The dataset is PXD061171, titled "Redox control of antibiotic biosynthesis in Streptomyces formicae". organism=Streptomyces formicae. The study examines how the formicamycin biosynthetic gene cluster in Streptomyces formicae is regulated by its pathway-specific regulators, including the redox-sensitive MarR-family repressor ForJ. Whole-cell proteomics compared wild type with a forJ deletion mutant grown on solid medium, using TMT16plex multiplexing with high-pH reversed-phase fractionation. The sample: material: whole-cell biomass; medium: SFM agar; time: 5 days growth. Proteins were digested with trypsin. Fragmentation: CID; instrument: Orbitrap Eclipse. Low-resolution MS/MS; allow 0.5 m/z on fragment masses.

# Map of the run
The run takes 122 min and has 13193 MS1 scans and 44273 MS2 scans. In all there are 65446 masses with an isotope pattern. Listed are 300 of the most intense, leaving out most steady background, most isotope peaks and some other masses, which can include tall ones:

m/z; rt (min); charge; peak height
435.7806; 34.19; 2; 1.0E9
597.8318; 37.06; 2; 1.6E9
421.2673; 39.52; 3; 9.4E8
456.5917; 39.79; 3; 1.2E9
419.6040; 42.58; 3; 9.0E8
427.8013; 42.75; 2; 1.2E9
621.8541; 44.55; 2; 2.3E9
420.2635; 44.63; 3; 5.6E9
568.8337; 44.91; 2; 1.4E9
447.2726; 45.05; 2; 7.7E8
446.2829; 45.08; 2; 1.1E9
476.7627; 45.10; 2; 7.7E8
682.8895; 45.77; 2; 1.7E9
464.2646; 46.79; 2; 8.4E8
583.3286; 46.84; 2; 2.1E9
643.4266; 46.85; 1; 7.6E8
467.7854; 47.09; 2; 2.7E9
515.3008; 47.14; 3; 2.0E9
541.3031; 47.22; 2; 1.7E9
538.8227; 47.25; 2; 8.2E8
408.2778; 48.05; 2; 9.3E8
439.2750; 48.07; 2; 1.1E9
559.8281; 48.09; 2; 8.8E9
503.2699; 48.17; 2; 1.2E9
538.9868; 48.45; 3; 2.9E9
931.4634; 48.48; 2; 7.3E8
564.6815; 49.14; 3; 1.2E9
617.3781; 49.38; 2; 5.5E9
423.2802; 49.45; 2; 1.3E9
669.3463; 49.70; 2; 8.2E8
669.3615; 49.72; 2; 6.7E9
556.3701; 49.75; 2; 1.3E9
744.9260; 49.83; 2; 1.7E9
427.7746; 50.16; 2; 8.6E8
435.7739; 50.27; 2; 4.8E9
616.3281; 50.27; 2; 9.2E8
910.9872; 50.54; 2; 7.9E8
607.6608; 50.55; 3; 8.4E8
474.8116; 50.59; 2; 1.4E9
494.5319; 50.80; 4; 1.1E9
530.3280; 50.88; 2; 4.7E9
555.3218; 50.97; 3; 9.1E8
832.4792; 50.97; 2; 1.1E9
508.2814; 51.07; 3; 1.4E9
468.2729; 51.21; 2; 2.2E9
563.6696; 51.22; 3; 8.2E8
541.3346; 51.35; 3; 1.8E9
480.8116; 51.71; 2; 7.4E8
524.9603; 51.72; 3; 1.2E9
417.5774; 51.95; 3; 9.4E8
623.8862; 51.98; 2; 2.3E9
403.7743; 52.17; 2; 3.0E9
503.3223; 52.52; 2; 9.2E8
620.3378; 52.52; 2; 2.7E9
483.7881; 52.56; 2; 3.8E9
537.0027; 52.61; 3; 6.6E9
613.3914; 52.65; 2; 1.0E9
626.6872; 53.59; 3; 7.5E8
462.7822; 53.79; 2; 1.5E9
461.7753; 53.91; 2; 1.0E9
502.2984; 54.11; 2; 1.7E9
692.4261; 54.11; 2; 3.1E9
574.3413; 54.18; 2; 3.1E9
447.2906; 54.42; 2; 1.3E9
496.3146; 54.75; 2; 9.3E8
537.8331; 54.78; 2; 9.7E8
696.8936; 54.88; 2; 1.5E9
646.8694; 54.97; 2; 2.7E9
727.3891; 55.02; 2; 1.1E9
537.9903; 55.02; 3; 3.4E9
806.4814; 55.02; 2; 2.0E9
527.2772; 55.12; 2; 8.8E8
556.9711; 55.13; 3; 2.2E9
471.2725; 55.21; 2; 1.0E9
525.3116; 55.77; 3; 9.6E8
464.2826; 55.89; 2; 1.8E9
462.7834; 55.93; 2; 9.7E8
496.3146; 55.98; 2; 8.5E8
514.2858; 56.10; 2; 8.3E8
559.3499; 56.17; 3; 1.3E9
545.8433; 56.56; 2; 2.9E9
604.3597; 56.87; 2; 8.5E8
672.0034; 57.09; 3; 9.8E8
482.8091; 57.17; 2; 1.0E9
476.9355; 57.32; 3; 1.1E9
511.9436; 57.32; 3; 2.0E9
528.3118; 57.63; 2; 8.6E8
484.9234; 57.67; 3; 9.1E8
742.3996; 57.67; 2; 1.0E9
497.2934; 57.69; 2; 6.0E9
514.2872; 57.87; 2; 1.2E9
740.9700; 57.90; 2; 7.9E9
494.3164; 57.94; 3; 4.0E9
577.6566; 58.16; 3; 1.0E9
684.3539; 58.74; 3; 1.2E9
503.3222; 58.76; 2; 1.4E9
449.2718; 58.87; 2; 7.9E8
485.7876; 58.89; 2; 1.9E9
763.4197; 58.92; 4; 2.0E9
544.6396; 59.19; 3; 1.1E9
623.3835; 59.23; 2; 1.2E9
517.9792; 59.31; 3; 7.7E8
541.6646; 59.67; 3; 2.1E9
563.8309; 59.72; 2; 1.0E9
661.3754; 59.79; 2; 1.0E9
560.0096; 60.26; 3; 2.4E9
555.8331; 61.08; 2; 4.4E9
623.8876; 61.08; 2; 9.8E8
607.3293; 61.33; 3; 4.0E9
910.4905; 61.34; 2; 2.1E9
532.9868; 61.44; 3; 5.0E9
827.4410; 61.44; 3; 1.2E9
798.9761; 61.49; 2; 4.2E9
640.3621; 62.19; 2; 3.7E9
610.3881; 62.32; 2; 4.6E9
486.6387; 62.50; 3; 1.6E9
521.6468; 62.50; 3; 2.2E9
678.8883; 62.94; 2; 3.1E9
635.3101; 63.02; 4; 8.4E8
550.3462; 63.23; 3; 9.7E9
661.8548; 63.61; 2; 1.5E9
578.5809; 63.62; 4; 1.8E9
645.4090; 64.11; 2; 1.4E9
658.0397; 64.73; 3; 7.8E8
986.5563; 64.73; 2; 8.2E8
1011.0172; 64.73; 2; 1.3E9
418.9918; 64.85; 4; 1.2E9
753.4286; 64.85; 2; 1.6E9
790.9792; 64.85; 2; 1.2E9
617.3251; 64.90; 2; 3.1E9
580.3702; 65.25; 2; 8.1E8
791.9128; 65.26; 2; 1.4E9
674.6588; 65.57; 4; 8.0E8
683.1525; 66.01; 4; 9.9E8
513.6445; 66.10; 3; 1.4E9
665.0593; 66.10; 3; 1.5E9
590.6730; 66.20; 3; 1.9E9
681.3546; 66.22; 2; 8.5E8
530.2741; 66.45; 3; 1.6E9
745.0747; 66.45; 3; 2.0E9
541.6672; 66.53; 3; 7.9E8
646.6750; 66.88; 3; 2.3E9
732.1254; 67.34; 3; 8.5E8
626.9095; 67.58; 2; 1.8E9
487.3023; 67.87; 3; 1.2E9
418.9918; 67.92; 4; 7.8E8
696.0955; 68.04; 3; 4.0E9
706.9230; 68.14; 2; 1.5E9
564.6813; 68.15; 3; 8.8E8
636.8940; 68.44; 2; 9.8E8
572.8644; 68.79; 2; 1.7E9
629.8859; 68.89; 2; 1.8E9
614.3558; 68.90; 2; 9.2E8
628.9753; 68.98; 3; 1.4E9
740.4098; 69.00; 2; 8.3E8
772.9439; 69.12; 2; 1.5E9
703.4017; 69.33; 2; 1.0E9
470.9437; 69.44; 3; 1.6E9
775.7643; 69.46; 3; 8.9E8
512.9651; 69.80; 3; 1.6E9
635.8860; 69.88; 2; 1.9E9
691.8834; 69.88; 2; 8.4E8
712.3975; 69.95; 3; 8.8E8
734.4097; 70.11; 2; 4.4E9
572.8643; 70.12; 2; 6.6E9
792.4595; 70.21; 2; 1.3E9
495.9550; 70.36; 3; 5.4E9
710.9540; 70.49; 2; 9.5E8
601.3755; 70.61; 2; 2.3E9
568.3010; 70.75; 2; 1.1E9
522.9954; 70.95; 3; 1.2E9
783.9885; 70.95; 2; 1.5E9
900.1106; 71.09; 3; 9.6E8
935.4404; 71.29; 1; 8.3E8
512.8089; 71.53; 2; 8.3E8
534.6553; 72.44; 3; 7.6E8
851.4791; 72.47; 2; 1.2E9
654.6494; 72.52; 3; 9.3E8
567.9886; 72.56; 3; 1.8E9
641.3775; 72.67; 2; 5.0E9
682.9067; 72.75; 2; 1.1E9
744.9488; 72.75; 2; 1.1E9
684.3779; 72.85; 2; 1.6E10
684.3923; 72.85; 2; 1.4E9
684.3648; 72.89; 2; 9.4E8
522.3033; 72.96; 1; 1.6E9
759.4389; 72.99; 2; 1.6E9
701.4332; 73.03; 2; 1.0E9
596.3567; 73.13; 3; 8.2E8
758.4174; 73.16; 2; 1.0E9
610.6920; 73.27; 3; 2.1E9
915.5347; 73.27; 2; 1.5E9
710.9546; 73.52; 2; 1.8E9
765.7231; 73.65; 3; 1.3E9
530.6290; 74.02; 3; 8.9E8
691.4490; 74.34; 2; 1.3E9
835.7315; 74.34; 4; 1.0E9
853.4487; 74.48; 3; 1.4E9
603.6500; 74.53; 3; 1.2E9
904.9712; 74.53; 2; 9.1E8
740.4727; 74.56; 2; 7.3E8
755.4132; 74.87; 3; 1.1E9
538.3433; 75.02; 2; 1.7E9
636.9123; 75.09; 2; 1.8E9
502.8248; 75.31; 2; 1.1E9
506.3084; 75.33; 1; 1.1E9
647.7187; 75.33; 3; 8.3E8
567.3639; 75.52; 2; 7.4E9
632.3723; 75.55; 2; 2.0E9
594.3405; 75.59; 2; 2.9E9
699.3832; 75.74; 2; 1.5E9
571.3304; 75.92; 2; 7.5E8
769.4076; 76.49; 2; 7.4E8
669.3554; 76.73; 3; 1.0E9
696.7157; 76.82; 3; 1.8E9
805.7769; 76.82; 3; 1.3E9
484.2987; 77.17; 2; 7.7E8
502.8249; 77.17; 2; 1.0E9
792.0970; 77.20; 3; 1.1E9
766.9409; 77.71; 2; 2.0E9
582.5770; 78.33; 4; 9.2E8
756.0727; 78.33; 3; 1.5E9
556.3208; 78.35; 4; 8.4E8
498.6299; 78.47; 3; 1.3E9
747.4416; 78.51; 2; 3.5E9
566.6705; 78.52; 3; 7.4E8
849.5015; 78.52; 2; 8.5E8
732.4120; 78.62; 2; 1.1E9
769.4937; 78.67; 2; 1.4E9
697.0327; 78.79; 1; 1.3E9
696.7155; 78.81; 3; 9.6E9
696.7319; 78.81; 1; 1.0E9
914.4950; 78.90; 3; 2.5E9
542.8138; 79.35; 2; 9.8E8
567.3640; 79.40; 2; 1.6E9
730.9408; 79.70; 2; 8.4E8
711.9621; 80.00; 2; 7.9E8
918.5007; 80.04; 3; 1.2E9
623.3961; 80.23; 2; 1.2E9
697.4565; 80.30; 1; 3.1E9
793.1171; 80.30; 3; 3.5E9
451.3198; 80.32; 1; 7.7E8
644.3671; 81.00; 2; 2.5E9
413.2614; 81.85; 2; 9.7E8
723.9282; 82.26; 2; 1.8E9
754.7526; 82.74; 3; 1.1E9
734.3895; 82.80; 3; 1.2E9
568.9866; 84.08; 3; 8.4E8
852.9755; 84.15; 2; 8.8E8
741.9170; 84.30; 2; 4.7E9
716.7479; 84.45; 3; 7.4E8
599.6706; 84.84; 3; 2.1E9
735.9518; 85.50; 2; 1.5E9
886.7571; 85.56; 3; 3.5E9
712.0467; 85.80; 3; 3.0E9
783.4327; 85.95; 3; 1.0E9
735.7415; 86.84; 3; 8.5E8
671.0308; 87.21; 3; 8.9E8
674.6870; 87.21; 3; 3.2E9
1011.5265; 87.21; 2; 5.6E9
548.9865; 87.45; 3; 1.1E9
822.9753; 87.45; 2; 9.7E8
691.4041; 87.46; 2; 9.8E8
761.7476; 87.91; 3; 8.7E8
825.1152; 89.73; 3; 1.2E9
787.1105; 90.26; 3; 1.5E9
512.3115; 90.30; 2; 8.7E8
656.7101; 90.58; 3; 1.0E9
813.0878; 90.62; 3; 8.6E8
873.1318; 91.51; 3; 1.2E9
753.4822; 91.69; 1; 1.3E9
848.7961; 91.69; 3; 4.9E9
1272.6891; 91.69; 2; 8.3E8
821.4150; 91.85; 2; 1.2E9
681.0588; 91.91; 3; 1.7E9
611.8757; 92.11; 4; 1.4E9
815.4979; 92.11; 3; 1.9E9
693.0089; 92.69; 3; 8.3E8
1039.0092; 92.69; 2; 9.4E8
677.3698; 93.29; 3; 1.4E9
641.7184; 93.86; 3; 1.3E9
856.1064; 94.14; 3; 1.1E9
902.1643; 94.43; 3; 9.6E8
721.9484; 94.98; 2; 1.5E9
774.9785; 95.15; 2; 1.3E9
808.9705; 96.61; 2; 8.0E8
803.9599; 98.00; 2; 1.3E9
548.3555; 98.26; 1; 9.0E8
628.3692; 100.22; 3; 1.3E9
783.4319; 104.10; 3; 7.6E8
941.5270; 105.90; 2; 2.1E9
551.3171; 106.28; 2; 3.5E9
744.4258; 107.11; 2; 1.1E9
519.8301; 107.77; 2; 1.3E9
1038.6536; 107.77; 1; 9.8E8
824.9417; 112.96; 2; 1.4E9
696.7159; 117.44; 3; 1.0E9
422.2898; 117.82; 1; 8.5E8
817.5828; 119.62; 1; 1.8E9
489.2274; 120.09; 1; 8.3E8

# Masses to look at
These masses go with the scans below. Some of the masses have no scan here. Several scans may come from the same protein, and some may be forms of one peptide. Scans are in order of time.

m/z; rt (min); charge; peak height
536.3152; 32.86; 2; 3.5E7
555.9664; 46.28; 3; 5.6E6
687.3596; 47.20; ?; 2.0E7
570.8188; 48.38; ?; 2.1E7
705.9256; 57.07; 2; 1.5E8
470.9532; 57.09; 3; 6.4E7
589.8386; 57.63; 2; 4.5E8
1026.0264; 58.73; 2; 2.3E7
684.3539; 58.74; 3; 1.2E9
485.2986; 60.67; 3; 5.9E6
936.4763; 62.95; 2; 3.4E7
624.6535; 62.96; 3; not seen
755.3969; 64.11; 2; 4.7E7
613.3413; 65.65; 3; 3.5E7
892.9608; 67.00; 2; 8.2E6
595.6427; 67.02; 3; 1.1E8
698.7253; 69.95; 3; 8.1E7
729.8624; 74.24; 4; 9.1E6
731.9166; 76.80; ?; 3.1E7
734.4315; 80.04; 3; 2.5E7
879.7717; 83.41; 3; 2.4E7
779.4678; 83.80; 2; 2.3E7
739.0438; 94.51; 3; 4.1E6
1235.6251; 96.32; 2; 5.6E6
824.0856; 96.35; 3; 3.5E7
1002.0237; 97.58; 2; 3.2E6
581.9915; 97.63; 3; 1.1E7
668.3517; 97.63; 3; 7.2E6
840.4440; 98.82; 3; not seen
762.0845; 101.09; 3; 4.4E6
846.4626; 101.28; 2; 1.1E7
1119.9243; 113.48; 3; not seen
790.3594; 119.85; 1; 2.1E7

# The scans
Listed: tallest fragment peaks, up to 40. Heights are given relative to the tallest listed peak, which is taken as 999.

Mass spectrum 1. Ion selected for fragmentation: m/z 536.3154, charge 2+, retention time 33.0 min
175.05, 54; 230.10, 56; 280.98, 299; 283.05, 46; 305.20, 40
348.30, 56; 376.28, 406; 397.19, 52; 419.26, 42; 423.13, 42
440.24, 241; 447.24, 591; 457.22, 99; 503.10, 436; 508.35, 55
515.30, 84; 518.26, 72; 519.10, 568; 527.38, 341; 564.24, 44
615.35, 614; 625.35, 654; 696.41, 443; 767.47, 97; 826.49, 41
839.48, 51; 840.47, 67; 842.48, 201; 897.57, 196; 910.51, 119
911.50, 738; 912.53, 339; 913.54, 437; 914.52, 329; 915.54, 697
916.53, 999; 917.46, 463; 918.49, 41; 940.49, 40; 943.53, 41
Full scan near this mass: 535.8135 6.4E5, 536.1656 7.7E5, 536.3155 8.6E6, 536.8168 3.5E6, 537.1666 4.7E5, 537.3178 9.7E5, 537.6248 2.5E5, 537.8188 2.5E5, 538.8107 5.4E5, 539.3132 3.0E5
First choice: [TMTpro]-AAPAPGGAR
ID confidence: 99%
Explained peaks: y(7) 625.35, b(4) 615.35, b(2) 447.24, y(8) 696.41, b(1) 376.28, parent-H2O(2+) 527.38, y(5)-NH3 440.24, b(8) 897.57, y(5) 457.22, a(1) 348.30, y(1) 175.05, a(2) 419.26, b(7) 826.49

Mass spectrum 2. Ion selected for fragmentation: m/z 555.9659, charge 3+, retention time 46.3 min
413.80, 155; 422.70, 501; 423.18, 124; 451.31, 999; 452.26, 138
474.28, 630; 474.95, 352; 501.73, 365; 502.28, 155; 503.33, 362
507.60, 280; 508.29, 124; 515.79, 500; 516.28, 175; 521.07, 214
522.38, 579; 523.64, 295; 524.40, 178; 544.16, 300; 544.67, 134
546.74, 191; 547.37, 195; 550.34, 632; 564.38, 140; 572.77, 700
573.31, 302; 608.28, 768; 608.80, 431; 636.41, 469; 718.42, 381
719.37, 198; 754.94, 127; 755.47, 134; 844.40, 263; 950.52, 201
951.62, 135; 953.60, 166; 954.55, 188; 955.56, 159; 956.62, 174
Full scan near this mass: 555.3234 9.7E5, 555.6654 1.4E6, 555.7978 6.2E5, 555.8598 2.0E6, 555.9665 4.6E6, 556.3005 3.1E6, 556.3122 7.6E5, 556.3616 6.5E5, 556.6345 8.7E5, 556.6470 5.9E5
First choice: [TMTpro]-HGESEWNAK[TMTpro]
ID confidence: 99%
Explained peaks: y(1) 451.31, b(8)(2+) 608.28, b(7)(2+) 572.77, parent-H2O(3+) 550.34, y(2) 522.38, b(5)(2+) 422.70, b(6)(2+) 515.79, y(3) 636.41, b(5) 844.40, b(5)-H2O(2+) 413.80, y(1) iso1 452.26

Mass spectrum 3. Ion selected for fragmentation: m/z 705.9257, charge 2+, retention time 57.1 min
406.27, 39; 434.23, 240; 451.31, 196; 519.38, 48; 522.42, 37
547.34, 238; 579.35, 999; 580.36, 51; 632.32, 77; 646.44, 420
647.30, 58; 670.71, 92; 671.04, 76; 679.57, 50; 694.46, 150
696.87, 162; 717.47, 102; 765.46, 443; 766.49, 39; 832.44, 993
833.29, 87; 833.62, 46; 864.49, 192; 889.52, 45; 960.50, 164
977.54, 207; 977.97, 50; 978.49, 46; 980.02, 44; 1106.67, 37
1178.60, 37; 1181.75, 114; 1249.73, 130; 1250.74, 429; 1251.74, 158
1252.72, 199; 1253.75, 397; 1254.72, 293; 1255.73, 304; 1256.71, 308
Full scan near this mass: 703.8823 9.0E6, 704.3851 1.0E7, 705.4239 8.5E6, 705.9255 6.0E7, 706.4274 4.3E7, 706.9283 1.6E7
First choice: [TMTpro]-ELVADGAK[TMTpro]
ID confidence: 99%
Explained peaks: y(3) 579.35, b(5) 832.44, y(5) 765.46, b(3) 646.44, b(1) 434.23, b(2) 547.34, y(7) 977.54, y(1) 451.31, y(6) 864.49, b(7) 960.50, parent-H2O(2+) 696.87, y(4) 694.46, b(4) 717.47, b(5) iso1 833.29, b(3) iso1 647.30, y(3) iso1 580.36, a(2) 519.38, b(6) 889.52, a(1) 406.27, y(5) iso1 766.49, y(2) 522.42

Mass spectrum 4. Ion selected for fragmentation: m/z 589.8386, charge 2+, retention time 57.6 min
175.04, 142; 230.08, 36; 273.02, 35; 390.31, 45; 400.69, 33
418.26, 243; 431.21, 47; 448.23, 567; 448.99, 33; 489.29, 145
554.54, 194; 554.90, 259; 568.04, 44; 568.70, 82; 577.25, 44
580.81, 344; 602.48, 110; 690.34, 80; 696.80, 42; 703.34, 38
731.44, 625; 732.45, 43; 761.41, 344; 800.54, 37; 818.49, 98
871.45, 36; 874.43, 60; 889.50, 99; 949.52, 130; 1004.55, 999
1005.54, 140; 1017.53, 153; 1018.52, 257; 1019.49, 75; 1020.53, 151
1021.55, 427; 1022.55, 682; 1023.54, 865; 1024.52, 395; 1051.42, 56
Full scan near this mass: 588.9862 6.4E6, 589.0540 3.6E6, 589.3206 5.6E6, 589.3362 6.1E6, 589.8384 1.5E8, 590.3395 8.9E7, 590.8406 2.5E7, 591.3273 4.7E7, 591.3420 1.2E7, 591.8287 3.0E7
First choice: [TMTpro]-LALESADR
ID confidence: 99%
Explained peaks: b(7) 1004.55, b(4) 731.44, y(4) 448.23, y(7) 761.41, parent-H2O(2+) 580.81, b(1) 418.26, b(2) 489.29, y(1) 175.04, b(7) iso1 1005.54, b(3) 602.48, b(6) 889.50, b(5) 818.49, y(6) 690.34, y(4)-NH3 431.21, a(1) 390.31, y(5) 577.25, b(4) iso1 732.45, b(5)-H2O 800.54, b(6)-H2O 871.45, y(2)-NH3 273.02

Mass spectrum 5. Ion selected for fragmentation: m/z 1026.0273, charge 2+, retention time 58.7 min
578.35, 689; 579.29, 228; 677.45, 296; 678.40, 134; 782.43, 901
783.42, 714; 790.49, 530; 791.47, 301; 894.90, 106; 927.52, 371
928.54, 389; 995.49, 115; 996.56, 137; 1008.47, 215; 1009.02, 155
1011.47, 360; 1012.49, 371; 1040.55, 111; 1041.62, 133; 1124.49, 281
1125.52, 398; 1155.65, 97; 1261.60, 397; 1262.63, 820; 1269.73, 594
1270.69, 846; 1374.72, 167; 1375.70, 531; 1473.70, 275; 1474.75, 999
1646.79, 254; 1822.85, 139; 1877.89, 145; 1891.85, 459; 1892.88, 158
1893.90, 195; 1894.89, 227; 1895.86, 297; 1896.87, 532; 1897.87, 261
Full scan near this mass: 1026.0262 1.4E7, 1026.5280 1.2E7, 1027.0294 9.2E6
First choice: [TMTpro]-TGDVLHINDSQYSAAR
ID confidence: 90%
Explained peaks: y(7) 782.43, b(3) 578.35, b(9) 1269.73, b(5) 790.49, y(11) 1261.60, b(6) 927.52, y(9) 1011.47, b(5) iso1 791.47, b(4) 677.45, y(10) 1124.49, y(13) 1473.70, b(3) iso1 579.29, y(12) 1374.72, b(4) iso1 678.40, b(7) 1040.55

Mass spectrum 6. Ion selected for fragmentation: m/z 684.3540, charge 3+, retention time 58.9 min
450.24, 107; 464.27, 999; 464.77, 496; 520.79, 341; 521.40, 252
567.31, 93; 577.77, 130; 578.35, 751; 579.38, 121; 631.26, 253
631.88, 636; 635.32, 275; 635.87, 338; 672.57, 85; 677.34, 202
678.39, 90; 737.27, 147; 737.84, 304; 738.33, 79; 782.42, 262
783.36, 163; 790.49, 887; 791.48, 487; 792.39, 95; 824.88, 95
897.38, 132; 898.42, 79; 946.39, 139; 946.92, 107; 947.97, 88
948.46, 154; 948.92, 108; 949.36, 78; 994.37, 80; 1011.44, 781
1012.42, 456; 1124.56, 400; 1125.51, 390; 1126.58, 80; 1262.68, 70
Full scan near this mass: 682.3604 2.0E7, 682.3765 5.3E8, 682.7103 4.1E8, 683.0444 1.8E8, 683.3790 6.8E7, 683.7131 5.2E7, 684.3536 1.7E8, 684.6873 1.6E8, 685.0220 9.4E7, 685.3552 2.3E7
The same neutral mass as scan 5, in a different charge state and at about the same time. The peaks in common include that scan's b(3), b(5), y(7), y(9) and y(10).
First choice: [TMTpro]-TGDVLHINDSQYSAAR
ID confidence: 99%
Explained peaks: b(6)(2+) 464.27, b(5) 790.49, y(9) 1011.44, b(3) 578.35, b(5) iso1 791.48, y(9) iso1 1012.42, y(10) 1124.56, b(7)(2+) 520.79, y(13)(2+) 737.84, b(9)(2+) 635.32, y(7) 782.42, y(11)(2+) 631.26, b(4) or y(6)-H2O 677.34, y(7) iso1 783.36, y(8) 897.38, b(8)(2+) 577.77, b(3) iso1 579.38, b(12)(2+) 824.88, y(5) 567.31, y(9)-NH3 994.37, y(8) iso1 898.42

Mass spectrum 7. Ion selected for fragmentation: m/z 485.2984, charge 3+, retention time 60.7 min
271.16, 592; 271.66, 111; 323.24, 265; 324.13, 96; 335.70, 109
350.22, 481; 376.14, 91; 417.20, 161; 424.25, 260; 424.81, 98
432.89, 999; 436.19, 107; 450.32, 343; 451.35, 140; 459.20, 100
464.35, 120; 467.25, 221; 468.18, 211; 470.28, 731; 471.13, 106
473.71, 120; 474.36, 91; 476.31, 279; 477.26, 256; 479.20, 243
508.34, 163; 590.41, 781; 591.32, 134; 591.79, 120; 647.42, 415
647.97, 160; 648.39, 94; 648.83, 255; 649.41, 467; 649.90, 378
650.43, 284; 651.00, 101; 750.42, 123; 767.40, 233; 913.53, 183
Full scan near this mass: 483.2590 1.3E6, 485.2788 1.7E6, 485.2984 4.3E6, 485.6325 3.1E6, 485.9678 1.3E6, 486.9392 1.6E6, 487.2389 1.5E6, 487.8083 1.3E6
First choice: [TMTpro]-ATLPPELRPR
ID confidence: 95%
Not ruled out: [TMTpro]-ATIPPELRPR 5%
Mass alone cannot separate the I and L versions.
Explained peaks (best match): y(7)(2+) 432.89, b(3) 590.41, y(4)(2+) 271.16, y(6) 767.40, b(6) 913.53, b(3) iso1 591.32, b(8)(2+) 591.79, y(5)(2+) 335.70, b(2)-H2O 459.20, b(1) 376.14

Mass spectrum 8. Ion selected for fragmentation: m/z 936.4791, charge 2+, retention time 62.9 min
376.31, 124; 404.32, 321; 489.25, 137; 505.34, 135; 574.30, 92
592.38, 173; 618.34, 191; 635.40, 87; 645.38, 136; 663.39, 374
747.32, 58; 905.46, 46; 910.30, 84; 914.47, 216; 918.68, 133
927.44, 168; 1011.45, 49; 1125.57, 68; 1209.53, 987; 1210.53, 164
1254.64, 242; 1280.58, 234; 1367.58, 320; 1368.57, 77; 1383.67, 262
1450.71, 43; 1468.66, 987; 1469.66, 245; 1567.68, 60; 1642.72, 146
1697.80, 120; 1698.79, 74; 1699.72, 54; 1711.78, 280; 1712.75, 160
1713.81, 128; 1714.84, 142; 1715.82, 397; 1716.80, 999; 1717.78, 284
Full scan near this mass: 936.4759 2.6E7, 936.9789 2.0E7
First choice: [TMTpro]-VTSAPTTYEEWQR
ID confidence: 99%
Explained peaks: y(9) 1209.53, y(12) 1468.66, b(4) 663.39, b(1) 404.32, y(11) 1367.58, b(10) 1383.67, y(12) iso1 1469.66, b(9) 1254.64, y(10) 1280.58, y(4) 618.34, b(3) 592.38, parent-H2O(2+) 927.44, y(9) iso1 1210.53, y(3) 489.25, b(4)-H2O 645.38, b(2) 505.34, a(1) 376.31, b(12) 1697.80, b(3)-H2O 574.30, a(4) 635.40, y(6) 910.30, y(11) iso1 1368.57, b(12) iso1 1698.79, b(8) 1125.57, y(5) 747.32, y(7) 1011.45, y(12)-H2O 1450.71

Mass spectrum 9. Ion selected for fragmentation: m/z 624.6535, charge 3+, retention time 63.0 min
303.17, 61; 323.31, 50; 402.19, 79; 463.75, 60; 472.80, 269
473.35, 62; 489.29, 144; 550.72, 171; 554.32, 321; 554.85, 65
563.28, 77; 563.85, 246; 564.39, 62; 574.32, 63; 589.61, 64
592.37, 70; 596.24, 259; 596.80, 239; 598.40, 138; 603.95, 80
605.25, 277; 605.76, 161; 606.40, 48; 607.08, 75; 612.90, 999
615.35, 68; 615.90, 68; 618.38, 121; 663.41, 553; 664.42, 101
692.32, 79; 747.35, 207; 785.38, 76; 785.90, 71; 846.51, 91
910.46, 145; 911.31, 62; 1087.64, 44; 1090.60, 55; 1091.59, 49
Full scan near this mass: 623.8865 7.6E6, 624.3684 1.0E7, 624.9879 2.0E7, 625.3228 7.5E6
The same neutral mass as scan 8, at another charge and at about the same time. Shared peaks include that scan's b(3), b(4), y(3), y(4), y(5) and y(6).
First choice: [TMTpro]-VTSAPTTYEEWQR
ID confidence: 99%
Explained peaks: b(4) 663.41, b(8)-H2O(2+) 554.32, y(9)(2+) 605.25, b(7)-H2O(2+) 472.80, y(9)-H2O(2+) 596.24, y(5) 747.35, y(6) 910.46, y(3) 489.29, y(4) 618.38, b(4) iso1 664.42, b(10)(2+) 692.32, b(8)(2+) 563.28, b(11)(2+) 785.38, b(3) 592.37, b(3)-H2O 574.32, y(6) iso1 911.31, y(2) 303.17

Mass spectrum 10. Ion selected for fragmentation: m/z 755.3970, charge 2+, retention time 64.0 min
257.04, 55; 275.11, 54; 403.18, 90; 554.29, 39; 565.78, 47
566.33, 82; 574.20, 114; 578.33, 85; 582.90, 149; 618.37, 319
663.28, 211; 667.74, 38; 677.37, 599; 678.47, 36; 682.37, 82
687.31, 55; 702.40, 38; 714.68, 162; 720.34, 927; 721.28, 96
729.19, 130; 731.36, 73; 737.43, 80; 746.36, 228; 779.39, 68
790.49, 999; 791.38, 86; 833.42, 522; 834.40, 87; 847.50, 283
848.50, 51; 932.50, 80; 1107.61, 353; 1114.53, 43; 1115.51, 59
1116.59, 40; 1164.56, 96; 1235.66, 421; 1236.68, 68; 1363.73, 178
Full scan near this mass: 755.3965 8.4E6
First choice: [TMTpro]-SDAVLGPYGAQQ
ID confidence: 99%
Explained peaks: b(5) 790.49, y(7) 720.34, b(4) 677.37, y(8) 833.42, b(10) 1235.66, b(8) 1107.61, b(6) 847.50, parent-H2O(2+) 746.36, y(6) 663.28, b(11) 1363.73, b(9) 1164.56, y(7) iso1 721.28, y(4) 403.18, y(8) iso1 834.40, b(5) iso1 791.38, b(3) 578.33, y(5) 566.33, y(9) 932.50, b(10) iso1 1236.68, y(2)-H2O 257.04, y(2) 275.11, b(6) iso1 848.50, y(7)-H2O 702.40, b(4) iso1 678.47

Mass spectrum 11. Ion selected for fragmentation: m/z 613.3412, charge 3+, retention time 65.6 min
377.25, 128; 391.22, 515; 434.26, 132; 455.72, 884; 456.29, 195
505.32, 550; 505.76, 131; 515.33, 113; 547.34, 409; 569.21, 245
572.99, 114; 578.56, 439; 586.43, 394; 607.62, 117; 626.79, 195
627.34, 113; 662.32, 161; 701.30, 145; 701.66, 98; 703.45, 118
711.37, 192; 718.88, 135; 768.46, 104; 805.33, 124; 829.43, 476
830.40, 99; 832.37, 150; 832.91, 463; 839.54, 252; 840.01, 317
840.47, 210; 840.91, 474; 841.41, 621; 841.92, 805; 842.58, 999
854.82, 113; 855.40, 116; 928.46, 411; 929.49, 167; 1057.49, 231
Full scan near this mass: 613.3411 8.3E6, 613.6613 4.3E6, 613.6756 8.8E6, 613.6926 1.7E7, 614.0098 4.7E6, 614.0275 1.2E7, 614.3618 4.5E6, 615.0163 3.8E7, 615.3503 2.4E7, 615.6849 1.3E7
First choice: [TMTpro]-EIPHEVQDALVQR
ID confidence: 99%
Explained peaks: b(5)(2+) or y(8)-H2O(2+) 455.72, b(6)(2+) 505.32, b(4)(2+) 391.22, y(7) 829.43, b(12)(2+) 832.91, y(8) 928.46, b(2) 547.34, y(5) 586.43, b(7)(2+) or y(5)-NH3 569.21, y(9) 1057.49, b(8)(2+) 626.79, y(8) iso1 929.49, b(9)(2+) 662.32, y(6) 701.30, b(10)(2+) 718.88, b(1) 434.26, parent-H2O(3+) 607.62, y(4) 515.33, b(11)(2+) 768.46, y(7) iso1 830.40

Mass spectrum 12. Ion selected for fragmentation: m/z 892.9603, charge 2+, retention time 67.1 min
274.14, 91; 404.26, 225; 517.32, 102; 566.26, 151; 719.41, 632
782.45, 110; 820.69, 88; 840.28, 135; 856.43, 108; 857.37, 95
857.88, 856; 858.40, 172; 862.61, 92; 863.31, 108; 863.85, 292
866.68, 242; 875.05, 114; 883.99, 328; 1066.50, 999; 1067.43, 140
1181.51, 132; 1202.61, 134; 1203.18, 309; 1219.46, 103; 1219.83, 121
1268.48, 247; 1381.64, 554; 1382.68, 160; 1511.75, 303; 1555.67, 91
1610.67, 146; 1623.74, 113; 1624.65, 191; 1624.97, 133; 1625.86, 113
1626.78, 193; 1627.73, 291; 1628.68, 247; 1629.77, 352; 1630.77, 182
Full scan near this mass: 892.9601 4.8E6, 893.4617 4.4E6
First choice: [TMTpro]-VLSDHFSEYEVR
ID confidence: 99%
Explained peaks: y(8) 1066.50, b(4) 719.41, y(11) 1381.64, parent-H2O(2+) 883.99, b(10) 1511.75, y(10) 1268.48, b(1) 404.26, y(4) 566.26, b(11) 1610.67, y(8) iso1 1067.43, y(9) 1181.51, y(6) 782.45, b(5) 856.43, b(2) 517.32, y(2) 274.14

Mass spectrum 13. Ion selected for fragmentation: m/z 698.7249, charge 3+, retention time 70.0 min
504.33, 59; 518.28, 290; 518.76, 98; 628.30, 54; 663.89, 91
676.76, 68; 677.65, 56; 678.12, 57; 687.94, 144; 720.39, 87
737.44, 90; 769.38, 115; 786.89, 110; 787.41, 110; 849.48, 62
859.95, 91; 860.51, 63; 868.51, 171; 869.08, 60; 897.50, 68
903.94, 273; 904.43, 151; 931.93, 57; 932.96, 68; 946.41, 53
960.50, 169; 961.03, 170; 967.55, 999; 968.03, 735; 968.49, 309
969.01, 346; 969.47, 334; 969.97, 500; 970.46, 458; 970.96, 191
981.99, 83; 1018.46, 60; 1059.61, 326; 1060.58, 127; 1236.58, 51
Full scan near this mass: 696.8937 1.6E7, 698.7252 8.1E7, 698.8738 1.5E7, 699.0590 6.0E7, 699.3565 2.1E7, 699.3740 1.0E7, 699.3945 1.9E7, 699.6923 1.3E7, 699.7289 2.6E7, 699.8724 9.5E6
First choice: [TMTpro]-ASGGTSGGRPLEVVYALR
ID confidence: 99%
Explained peaks: y(9) 1059.61, b(9)(2+) 518.28, b(16)(2+) 903.94, b(15)(2+) 868.51, b(17)(2+) 961.03, b(12)(2+) 687.94, y(9) iso1 1060.58, b(14)(2+) 786.89, b(13)(2+) or a(6) 737.44, y(6) 720.39, y(7) 849.48, b(9)-NH3 1018.46, y(4)-H2O 504.33

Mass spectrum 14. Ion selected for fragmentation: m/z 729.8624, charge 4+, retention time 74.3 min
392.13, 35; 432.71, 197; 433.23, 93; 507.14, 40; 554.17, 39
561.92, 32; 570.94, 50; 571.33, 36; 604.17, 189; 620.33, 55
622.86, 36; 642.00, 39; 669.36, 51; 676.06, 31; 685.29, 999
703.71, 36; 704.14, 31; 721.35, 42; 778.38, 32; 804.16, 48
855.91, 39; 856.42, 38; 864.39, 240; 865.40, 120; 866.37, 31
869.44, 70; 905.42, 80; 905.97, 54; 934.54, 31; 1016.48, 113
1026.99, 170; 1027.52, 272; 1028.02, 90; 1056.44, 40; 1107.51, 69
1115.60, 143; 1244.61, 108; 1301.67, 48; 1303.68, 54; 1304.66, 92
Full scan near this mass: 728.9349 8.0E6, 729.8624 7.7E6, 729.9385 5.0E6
First choice: [TMTpro]-VEGYEIHHGVADVVGGEPFLDGC[Carbamidomethyl]R
ID confidence: 90%
Explained peaks: b(17)(3+) 685.29, y(7) 864.39, y(7)(2+) 432.71, b(14)(3+) or y(11)(2+) 604.17, b(17)(2+) 1026.99, b(7)-NH3 1115.60, y(7) iso1 865.40, b(14)(2+) 905.42, y(10) 1107.51, y(5) 620.33, y(4) 507.14, b(13)(2+) 855.91, y(3) 392.13

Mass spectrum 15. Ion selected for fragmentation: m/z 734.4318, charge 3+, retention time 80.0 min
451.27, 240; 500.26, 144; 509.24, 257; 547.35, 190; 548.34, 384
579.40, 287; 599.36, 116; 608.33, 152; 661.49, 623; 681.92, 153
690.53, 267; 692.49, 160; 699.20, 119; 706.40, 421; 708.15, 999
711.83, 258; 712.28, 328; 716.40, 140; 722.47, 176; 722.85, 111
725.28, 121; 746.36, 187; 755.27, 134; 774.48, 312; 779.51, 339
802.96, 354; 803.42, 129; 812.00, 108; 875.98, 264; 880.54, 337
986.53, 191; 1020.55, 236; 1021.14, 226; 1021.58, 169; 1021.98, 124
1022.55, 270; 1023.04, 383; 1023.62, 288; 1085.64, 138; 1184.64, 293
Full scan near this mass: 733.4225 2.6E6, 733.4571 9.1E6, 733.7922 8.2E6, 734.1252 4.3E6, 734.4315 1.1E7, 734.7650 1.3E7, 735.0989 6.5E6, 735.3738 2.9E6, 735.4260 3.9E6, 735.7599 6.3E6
First choice: [TMTpro]-DAGLLPDVVHTSLQK[TMTpro]
ID confidence: 99%
Explained peaks: b(10)(2+) or b(4) 661.49, b(3) 548.34, b(13)-H2O(2+) 802.96, y(4) 779.51, y(5) 880.54, b(11)(2+) 712.28, b(5) 774.48, b(9) 1184.64, y(2) 579.40, b(14)(2+) 875.98, y(1) 451.27, b(7) 986.53, y(3) 692.49, y(8)(2+) 608.33, b(8) 1085.64, y(8)-H2O(2+) 599.36, b(13)(2+) 812.00

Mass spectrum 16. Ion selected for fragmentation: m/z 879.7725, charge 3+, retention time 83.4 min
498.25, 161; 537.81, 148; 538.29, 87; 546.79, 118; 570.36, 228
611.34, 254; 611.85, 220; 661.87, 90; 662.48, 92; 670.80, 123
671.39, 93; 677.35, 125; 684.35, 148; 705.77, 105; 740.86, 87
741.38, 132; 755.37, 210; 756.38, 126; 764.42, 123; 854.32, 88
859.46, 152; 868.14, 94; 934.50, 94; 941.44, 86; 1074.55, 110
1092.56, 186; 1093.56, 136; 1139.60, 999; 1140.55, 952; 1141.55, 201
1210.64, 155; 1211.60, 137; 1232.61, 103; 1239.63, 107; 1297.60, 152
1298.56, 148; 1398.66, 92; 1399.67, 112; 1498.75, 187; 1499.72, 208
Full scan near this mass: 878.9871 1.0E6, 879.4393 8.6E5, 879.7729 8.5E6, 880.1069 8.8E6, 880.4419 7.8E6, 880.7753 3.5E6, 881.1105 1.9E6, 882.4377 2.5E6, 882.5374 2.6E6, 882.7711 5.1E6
First choice: [TMTpro]-GWESLGGTFTSAPTSVAWAHDR
ID confidence: 99%
Explained peaks: y(10) 1139.60, y(10)(2+) 570.36, y(6) 755.37, b(12) iso1 1499.72, b(12) 1498.75, b(8) 1092.56, y(4) 498.25, y(11) 1210.64, y(12) 1297.60, b(5)-H2O 859.46, y(5) 684.35, y(12) iso1 1298.56, y(11) iso1 1211.60, b(8) iso1 1093.56, y(6) iso1 756.38, b(3) 677.35, b(4) 764.42, b(8)-H2O 1074.55, b(9) 1239.63, b(6) 934.50, y(13) 1398.66, y(7) 854.32, b(12)-H2O(2+) 740.86, y(8) 941.44

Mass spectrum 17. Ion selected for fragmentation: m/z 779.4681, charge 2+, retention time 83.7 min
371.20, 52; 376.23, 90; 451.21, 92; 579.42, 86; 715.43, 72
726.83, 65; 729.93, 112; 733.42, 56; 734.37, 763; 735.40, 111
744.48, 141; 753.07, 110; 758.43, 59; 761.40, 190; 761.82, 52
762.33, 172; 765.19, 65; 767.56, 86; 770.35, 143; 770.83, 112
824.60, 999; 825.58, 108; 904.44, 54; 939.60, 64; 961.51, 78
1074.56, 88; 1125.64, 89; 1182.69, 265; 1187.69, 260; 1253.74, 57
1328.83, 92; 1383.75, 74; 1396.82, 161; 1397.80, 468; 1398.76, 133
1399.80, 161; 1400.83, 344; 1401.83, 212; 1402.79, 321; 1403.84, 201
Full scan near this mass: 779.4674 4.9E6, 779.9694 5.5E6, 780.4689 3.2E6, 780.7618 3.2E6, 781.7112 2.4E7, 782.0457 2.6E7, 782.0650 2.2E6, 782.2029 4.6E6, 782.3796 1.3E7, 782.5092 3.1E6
First choice: [TMTpro]-AGSVDGLGLLPVR
ID confidence: 99%
Explained peaks: y(8) 824.60, b(5) 734.37, y(12) 1182.69, b(10) 1187.69, parent-H2O(2+) 770.35, b(5) iso1 735.40, y(8) iso1 825.58, b(1) 376.23, y(11) 1125.64, b(9) 1074.56, y(7) 767.56, y(5)-H2O 579.42, b(8) 961.51, b(12) 1383.75, y(9) 939.60, b(7) 904.44, y(3) 371.20

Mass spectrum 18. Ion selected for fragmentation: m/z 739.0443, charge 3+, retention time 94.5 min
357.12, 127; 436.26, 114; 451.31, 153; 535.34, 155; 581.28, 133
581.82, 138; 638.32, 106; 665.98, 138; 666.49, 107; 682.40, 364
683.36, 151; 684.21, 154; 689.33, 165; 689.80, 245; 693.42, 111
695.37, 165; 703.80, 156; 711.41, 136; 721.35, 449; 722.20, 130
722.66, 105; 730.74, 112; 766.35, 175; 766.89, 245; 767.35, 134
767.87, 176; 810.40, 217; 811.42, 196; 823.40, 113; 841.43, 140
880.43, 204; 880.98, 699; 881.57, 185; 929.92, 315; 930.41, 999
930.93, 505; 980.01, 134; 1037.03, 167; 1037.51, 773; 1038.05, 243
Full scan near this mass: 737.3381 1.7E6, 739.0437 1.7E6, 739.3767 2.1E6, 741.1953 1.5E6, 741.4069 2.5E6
First choice: AADVVDLAEVAHDVQFVNFR
ID confidence: 99%
Explained peaks: y(16)(2+) 930.41, y(18)(2+) 1037.51, y(5) 682.40, y(6) 810.40, y(15)(2+) 880.43, y(13)(2+) 766.35, b(14)(2+) 703.80, y(4) 535.34, b(7) 684.21, y(5) iso1 683.36, y(17)(2+) 980.01, b(4) 357.12, y(3) 436.26, y(14)(2+) 823.40, y(12)(2+) 730.74, y(11)(2+) or b(7)-H2O 666.49

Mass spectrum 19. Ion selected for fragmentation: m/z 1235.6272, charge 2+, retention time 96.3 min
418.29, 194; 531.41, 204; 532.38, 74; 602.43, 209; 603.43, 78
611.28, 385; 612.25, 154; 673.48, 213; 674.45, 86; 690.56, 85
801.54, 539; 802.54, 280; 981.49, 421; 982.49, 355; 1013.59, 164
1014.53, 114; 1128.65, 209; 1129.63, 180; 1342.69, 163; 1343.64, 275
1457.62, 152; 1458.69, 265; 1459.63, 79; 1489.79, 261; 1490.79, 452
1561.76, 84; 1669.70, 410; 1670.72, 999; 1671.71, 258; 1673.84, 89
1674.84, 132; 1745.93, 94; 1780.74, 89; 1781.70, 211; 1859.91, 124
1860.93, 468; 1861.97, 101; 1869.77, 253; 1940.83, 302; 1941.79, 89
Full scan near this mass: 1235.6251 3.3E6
First choice: [TMTpro]-IIAAQPDDVFDALADYN[Deamidated]GTR
ID confidence: 70%
Not ruled out: something else 30%
Explained peaks: b(5) 801.54, y(9) 981.49, y(15) 1669.70, y(5) 611.28, b(5) iso1 802.54, b(11) 1489.79, b(4) 673.48, b(8) 1128.65, b(3) 602.43, b(2) 531.41, b(1) 418.29, b(8) iso1 1129.63, b(7) 1013.59, y(12) 1342.69, y(5) iso1 612.25, y(13) 1457.62, b(15) 1859.91, b(7) iso1 1014.53, y(16)-NH3 1780.74, b(13) 1673.84, b(4) iso1 674.45, b(3) iso1 603.43, b(2) iso1 532.38

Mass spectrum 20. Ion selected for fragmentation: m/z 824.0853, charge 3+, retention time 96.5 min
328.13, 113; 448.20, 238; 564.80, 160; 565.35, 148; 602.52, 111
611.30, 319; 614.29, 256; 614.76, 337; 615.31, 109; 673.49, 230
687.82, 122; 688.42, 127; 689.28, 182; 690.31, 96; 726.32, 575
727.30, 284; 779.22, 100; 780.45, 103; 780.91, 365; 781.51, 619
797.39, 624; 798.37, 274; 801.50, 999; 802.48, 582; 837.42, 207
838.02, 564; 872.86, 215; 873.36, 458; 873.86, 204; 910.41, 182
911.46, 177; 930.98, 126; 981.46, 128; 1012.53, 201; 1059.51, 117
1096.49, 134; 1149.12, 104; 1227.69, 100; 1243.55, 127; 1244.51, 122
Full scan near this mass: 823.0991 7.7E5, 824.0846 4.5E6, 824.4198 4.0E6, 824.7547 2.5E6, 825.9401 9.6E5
First choice: [TMTpro]-IIAAQPDDVFDALADYN[Deamidated]GTR
ID confidence: 90%
Explained peaks: b(5) 801.50, y(7) 797.39, b(5) iso1 802.48, y(6) 726.32, b(14)(2+) 873.36, b(12)(2+) 780.91, y(5) 611.30, y(6) iso1 727.30, y(7) iso1 798.37, y(4) 448.20, b(4) 673.49, b(13)(2+) 837.42, y(8) 910.41, b(8)(2+) 564.80, y(10) 1096.49, y(9) 981.46, y(11) 1243.55, b(15)(2+) 930.98, y(11) iso1 1244.51, b(10)(2+) 687.82, b(3) 602.52, b(9) 1227.69

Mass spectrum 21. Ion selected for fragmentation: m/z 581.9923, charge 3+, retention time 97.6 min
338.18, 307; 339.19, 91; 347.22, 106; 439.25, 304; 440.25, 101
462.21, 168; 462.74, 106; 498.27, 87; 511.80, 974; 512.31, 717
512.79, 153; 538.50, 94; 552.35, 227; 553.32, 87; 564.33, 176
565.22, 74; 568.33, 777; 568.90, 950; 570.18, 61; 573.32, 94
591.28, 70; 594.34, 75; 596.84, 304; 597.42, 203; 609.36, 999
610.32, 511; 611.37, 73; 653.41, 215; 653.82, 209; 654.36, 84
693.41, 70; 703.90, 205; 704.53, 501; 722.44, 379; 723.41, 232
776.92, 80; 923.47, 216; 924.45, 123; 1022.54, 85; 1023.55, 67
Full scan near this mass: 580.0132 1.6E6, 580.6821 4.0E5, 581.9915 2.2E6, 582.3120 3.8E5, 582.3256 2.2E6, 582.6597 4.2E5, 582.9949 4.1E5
First choice: [TMTpro]-FAAVDDVLGLTYR
ID confidence: 99%
Explained peaks: y(5) 609.36, b(7)(2+) 511.80, b(8)(2+) 568.33, y(5) iso1 610.32, y(6) 722.44, y(2) 338.18, y(3) 439.25, b(9)(2+) 596.84, y(6) iso1 723.41, y(4) 552.35, b(6) 923.47, b(10)(2+) 653.41, b(11)(2+) 703.90, b(6)(2+) 462.21, b(6) iso1 924.45, b(4)(2+) 347.22, y(3) iso1 440.25, y(4) iso1 553.32, b(7) 1022.54, b(3) 594.34, b(4) 693.41, y(5)-H2O 591.28, b(7) iso1 1023.55

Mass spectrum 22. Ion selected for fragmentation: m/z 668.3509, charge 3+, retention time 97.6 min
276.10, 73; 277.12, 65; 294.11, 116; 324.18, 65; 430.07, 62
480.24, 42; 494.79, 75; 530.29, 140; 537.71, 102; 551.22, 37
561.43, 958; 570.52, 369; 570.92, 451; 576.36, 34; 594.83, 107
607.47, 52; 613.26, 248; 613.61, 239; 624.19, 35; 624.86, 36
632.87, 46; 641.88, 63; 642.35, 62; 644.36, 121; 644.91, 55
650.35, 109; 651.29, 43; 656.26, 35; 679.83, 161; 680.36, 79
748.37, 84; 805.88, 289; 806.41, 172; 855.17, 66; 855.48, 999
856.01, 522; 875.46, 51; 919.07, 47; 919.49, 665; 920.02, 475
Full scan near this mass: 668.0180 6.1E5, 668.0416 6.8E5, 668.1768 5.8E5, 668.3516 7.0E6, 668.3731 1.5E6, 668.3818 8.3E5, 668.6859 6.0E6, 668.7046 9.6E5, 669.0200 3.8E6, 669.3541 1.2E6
First choice: [TMTpro]-AADVVDLAEVAHDVQF
ID confidence: 90%
Explained peaks: b(14)(2+) 855.48, b(15)(2+) 919.49, y(11)-H2O(2+) 613.26, b(13)(2+) 806.41, b(11)(2+) 679.83, b(8)(2+) 530.29, b(10)(2+) 644.36, y(2) 294.11, b(9)(2+) 594.83, b(12)(2+) 748.37, y(2)-H2O 276.10, b(6) 875.46

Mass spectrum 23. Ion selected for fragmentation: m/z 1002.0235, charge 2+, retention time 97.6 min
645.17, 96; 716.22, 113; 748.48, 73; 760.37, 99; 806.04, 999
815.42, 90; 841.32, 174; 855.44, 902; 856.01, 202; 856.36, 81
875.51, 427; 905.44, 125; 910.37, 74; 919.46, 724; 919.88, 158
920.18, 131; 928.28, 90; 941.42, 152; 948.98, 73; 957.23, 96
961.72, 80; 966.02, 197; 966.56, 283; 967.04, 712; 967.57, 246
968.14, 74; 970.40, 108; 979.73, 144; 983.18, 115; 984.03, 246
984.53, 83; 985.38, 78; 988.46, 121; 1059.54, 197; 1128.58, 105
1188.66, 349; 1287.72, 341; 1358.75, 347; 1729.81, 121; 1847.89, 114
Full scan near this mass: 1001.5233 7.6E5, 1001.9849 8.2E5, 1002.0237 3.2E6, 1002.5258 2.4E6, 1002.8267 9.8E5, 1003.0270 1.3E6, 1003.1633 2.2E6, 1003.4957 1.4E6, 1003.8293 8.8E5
The same neutral mass as scan 22, in a different charge state and at about the same time. Recurring here: scan 22's b(6), b(12)(2+), b(13)(2+), b(14)(2+) and b(15)(2+).
First choice: [TMTpro]-AADVVDLAEVAHDVQF
ID confidence: 99%
Explained peaks: b(13)(2+) 806.04, b(14)(2+) 855.44, b(15)(2+) 919.46, b(6) 875.51, b(9) 1188.66, b(11) 1358.75, b(10) 1287.72, b(8) 1059.54, b(7) 988.46, y(6) 716.22, y(10) 1128.58, b(5) 760.37, y(5) 645.17, y(7) 815.42, b(12)(2+) 748.48

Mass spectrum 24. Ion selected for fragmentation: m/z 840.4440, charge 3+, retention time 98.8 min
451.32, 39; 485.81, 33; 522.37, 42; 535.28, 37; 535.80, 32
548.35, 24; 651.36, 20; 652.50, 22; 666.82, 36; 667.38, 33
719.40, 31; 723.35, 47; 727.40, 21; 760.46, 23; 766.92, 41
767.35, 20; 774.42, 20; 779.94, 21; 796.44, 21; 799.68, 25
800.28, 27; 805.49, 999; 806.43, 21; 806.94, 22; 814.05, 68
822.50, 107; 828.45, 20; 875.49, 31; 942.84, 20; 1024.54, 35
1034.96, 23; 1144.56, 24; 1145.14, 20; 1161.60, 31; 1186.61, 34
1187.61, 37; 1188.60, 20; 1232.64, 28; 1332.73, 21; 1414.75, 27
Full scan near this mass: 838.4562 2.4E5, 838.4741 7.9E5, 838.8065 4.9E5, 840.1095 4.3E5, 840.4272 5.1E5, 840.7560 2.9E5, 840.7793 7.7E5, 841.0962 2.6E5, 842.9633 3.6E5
Relative to scan 23, this peptide measures about 516.28 Da heavier. Recurring here: scan 23's b(5) and b(6). Shifted by that mass: scan 23's y(5) to 1161.60 (y(9) here), y(6) to 1232.64 (y(10) here).
First choice: [TMTpro]-AADVVDLAEVAHDVQFVNFR
ID confidence: 90%
Explained peaks: b(13)(2+) 805.49, y(14)(2+) 822.50, y(4) 535.28, y(8) 1024.54, b(6) 875.49, y(9) 1161.60, y(10) 1232.64, y(9)-NH3 1144.56, b(5) 760.46

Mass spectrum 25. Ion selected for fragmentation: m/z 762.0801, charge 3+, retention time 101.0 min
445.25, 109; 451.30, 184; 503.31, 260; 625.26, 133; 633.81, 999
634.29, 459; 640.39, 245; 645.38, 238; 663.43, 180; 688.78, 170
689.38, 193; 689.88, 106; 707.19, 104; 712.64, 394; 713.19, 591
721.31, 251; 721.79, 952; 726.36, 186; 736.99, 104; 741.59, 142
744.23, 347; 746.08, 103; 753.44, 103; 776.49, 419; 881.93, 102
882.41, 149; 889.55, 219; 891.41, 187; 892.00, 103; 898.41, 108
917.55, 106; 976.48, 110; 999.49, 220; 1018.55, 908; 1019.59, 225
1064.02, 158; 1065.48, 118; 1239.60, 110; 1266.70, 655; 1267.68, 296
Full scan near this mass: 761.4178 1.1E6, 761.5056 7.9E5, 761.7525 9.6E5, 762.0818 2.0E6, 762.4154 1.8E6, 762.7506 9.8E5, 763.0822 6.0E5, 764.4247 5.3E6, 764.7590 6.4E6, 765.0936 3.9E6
First choice: [TMTpro]-GDVSLLEPGLDMLHGLTGR
ID confidence: 99%
Explained peaks: y(12)(2+) 633.81, b(7) 1018.55, y(12) 1266.70, b(5) 776.49, y(12) iso1 1267.68, y(5) 503.31, y(6) 640.39, b(4)-H2O 645.38, b(7) iso1 1019.59, y(9) 999.49, b(6) 889.55, y(13)-H2O(2+) 689.38, b(14)(2+) 891.41, b(4) 663.43, b(16)(2+) 976.48, y(14)-H2O(2+) 746.08, y(7) 753.44

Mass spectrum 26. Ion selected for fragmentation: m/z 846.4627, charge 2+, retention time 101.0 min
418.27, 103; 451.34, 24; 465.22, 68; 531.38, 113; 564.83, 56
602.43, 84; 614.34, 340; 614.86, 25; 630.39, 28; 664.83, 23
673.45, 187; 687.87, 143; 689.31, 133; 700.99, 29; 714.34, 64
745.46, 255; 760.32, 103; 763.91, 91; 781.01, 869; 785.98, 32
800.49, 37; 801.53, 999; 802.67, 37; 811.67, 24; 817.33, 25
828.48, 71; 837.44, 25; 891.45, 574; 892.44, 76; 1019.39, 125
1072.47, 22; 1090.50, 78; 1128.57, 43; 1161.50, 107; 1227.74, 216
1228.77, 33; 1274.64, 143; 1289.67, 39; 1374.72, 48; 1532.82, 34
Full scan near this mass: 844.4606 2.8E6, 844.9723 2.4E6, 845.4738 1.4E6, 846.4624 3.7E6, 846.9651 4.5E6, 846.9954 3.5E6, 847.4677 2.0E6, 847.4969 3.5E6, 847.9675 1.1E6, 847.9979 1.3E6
Against scan 20, the neutral mass is about 778.32 Da lighter. The peaks in common include that scan's b(3), b(4), b(5) and b(9). Moved by the same mass: that scan's y(11) to 465.22 (y(4) here).
First choice: [TMTpro]-IIAAQPDDVFDAL
ID confidence: 99%
Explained peaks: b(5) 801.53, y(8) 891.45, b(9) 1227.74, b(4) 673.45, y(12) 1274.64, y(9) 1019.39, b(2) 531.38, y(11) 1161.50, b(1) 418.27, b(3) 602.43, y(10) 1090.50, y(8) iso1 892.44, y(4) 465.22, b(10) 1374.72, b(8) 1128.57, b(5) iso1 802.67, a(12) 1532.82, b(9) iso1 1228.77, parent-H2O(2+) 837.44, y(10)-H2O 1072.47

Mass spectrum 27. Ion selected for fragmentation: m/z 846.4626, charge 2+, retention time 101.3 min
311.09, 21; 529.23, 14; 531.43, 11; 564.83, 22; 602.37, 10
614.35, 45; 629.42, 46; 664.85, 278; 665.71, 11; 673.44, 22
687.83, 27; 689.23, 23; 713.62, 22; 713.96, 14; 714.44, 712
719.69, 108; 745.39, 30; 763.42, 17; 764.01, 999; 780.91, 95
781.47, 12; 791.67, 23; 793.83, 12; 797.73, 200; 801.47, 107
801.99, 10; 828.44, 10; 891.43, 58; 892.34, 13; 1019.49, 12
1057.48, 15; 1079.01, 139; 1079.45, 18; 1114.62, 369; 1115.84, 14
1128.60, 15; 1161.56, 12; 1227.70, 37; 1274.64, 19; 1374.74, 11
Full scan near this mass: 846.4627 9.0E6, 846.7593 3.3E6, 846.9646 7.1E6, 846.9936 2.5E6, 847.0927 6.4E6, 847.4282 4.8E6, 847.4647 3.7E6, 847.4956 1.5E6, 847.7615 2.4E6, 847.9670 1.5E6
Same precursor as scan 26 and at about the same time. Shared peaks include that scan's b(2), b(4), b(5), b(8), b(9), b(10) and y(8).
First choice: [TMTpro]-IIAAQPDDVFDAL
ID confidence: 90%
Explained peaks: b(5) 801.47, y(8) 891.43, b(9) 1227.70, b(4) 673.44, b(8) 1128.60, y(8) iso1 892.34, b(2) 531.43, b(10) 1374.74

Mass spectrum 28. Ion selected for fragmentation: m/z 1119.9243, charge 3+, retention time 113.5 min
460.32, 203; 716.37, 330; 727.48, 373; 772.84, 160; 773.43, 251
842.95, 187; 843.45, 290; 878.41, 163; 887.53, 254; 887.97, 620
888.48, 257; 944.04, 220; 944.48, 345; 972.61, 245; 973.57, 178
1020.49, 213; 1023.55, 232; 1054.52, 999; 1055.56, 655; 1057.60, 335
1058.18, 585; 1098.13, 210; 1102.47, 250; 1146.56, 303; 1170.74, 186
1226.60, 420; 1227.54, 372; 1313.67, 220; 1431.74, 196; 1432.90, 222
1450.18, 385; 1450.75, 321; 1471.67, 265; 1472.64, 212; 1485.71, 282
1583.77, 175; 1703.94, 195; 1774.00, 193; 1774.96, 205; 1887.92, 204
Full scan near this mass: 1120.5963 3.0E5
First choice: [TMTpro]-GELGGLTTIGEVLSAALGTSGDPDDPAVATLR
ID confidence: 90%
Explained peaks: y(10) 1054.52, y(10) iso1 1055.56, b(16)(2+) 887.97, y(12) 1226.60, b(28)(2+) 1450.18, y(7) 727.48, y(12) iso1 1227.54, b(17)(2+) 944.48, b(20)-H2O(2+) 1057.60, b(12)(2+) 716.37, b(9) 1146.56, b(29)(2+) 1485.71, y(15) 1471.67, b(18)(2+) 972.61, b(19)(2+) 1023.55, y(13) 1313.67, y(15) iso1 1472.64, b(16) iso1 1774.96, y(4) 460.32, b(12) 1431.74, b(16) 1774.00, b(31)-H2O(2+) or b(31)-NH3(2+) 1583.77, b(16)-H2O(2+) 878.41

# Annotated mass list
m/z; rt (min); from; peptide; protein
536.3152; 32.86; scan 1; [TMTpro]-AAPAPGGAR; Uncharacterized protein (A0A291QJ05)
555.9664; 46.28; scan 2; [TMTpro]-HGESEWNAK[TMTpro]; gpmA
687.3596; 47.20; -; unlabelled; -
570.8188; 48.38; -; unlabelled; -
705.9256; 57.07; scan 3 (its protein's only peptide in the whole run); [TMTpro]-ELVADGAK[TMTpro]; 3-oxoacyl-[acyl-carrier protein] reductase (A0A291Q5I7) (rests on one peptide)
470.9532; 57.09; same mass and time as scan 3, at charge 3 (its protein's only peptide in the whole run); [TMTpro]-ELVADGAK[TMTpro]; 3-oxoacyl-[acyl-carrier protein] reductase (A0A291Q5I7) (rests on one peptide)
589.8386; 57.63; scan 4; [TMTpro]-LALESADR; gpmA
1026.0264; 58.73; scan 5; [TMTpro]-TGDVLHINDSQYSAAR; Uncharacterized protein (A0A291QJ05)
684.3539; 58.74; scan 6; [TMTpro]-TGDVLHINDSQYSAAR; Uncharacterized protein (A0A291QJ05)
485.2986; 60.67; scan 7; [TMTpro]-ATLPPELRPR; gpmA
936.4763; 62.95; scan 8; [TMTpro]-VTSAPTTYEEWQR; Uncharacterized protein (A0A291QJ05)
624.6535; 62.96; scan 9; [TMTpro]-VTSAPTTYEEWQR; Uncharacterized protein (A0A291QJ05)
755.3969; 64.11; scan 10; [TMTpro]-SDAVLGPYGAQQ; Uncharacterized protein (A0A291QJ05)
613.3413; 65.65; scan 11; [TMTpro]-EIPHEVQDALVQR; Uncharacterized protein (A0A291QJ05)
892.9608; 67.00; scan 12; [TMTpro]-VLSDHFSEYEVR; KanY protein (A0A291QK33)
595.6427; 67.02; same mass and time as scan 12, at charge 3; [TMTpro]-VLSDHFSEYEVR; KanY protein (A0A291QK33)
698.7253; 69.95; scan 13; [TMTpro]-ASGGTSGGRPLEVVYALR; Uncharacterized protein (A0A291QJ05)
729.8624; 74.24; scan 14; [TMTpro]-VEGYEIHHGVADVVGGEPFLDGC[Carbamidomethyl]R; cobQ
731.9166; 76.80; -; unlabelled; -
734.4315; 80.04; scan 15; [TMTpro]-DAGLLPDVVHTSLQK[TMTpro]; gpmA
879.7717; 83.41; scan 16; [TMTpro]-GWESLGGTFTSAPTSVAWAHDR; Putative sialidase (A0A291QKH3)
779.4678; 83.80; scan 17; [TMTpro]-AGSVDGLGLLPVR; cobQ
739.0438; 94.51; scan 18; AADVVDLAEVAHDVQFVNFR; Uncharacterized protein (A0A291QJ05)
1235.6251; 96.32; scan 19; [TMTpro]-IIAAQPDDVFDALADYN[Deamidated]GTR (uncertain); KanY protein (A0A291QK33), if the peptide is right
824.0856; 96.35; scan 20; [TMTpro]-IIAAQPDDVFDALADYN[Deamidated]GTR; KanY protein (A0A291QK33)
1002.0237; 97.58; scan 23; [TMTpro]-AADVVDLAEVAHDVQF; Uncharacterized protein (A0A291QJ05)
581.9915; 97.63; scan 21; [TMTpro]-FAAVDDVLGLTYR; Uncharacterized protein (A0A291QJ05)
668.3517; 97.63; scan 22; [TMTpro]-AADVVDLAEVAHDVQF; Uncharacterized protein (A0A291QJ05)
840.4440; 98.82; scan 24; [TMTpro]-AADVVDLAEVAHDVQFVNFR; Uncharacterized protein (A0A291QJ05)
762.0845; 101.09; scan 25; [TMTpro]-GDVSLLEPGLDMLHGLTGR; cobQ
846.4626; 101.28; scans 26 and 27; [TMTpro]-IIAAQPDDVFDAL; KanY protein (A0A291QK33)
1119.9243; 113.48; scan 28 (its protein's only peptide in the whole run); [TMTpro]-GELGGLTTIGEVLSAALGTSGDPDDPAVATLR; Putative secreted protein (A0A291Q915) (rests on one peptide)
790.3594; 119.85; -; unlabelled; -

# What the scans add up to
- Scans 1, 5, 6, 8, 9, 10, 11, 13, 18, 21, 22, 23 and 24: 9 peptides of Uncharacterized protein (KY5_6407c, A0A291QJ05). These scans cover residues 16-24, 67-79, 103-115, 148-165, 391-406, 417-436 and 444-468 of its 525 residues.
- Scans 2, 4, 7 and 15: 4 peptides of 2,3-bisphosphoglycerate-dependent phosphoglycerate mutase (gpmA, A0A291QBC2). These scans cover residues 13-21, 49-63, 71-78 and 143-152 of its 253 residues.
- Scans 12, 20, 26 and 27: 3 peptides of KanY protein (KY5_6795, A0A291QK33). These scans cover residues 11-30 and 33-44 of its 147 residues. Scan 19 may belong here too.
- Scans 14, 17 and 25: 3 peptides of Cobyric acid synthase (cobQ, A0A291Q5K4). These scans cover residues 201-219, 359-371 and 392-415 of its 518 residues.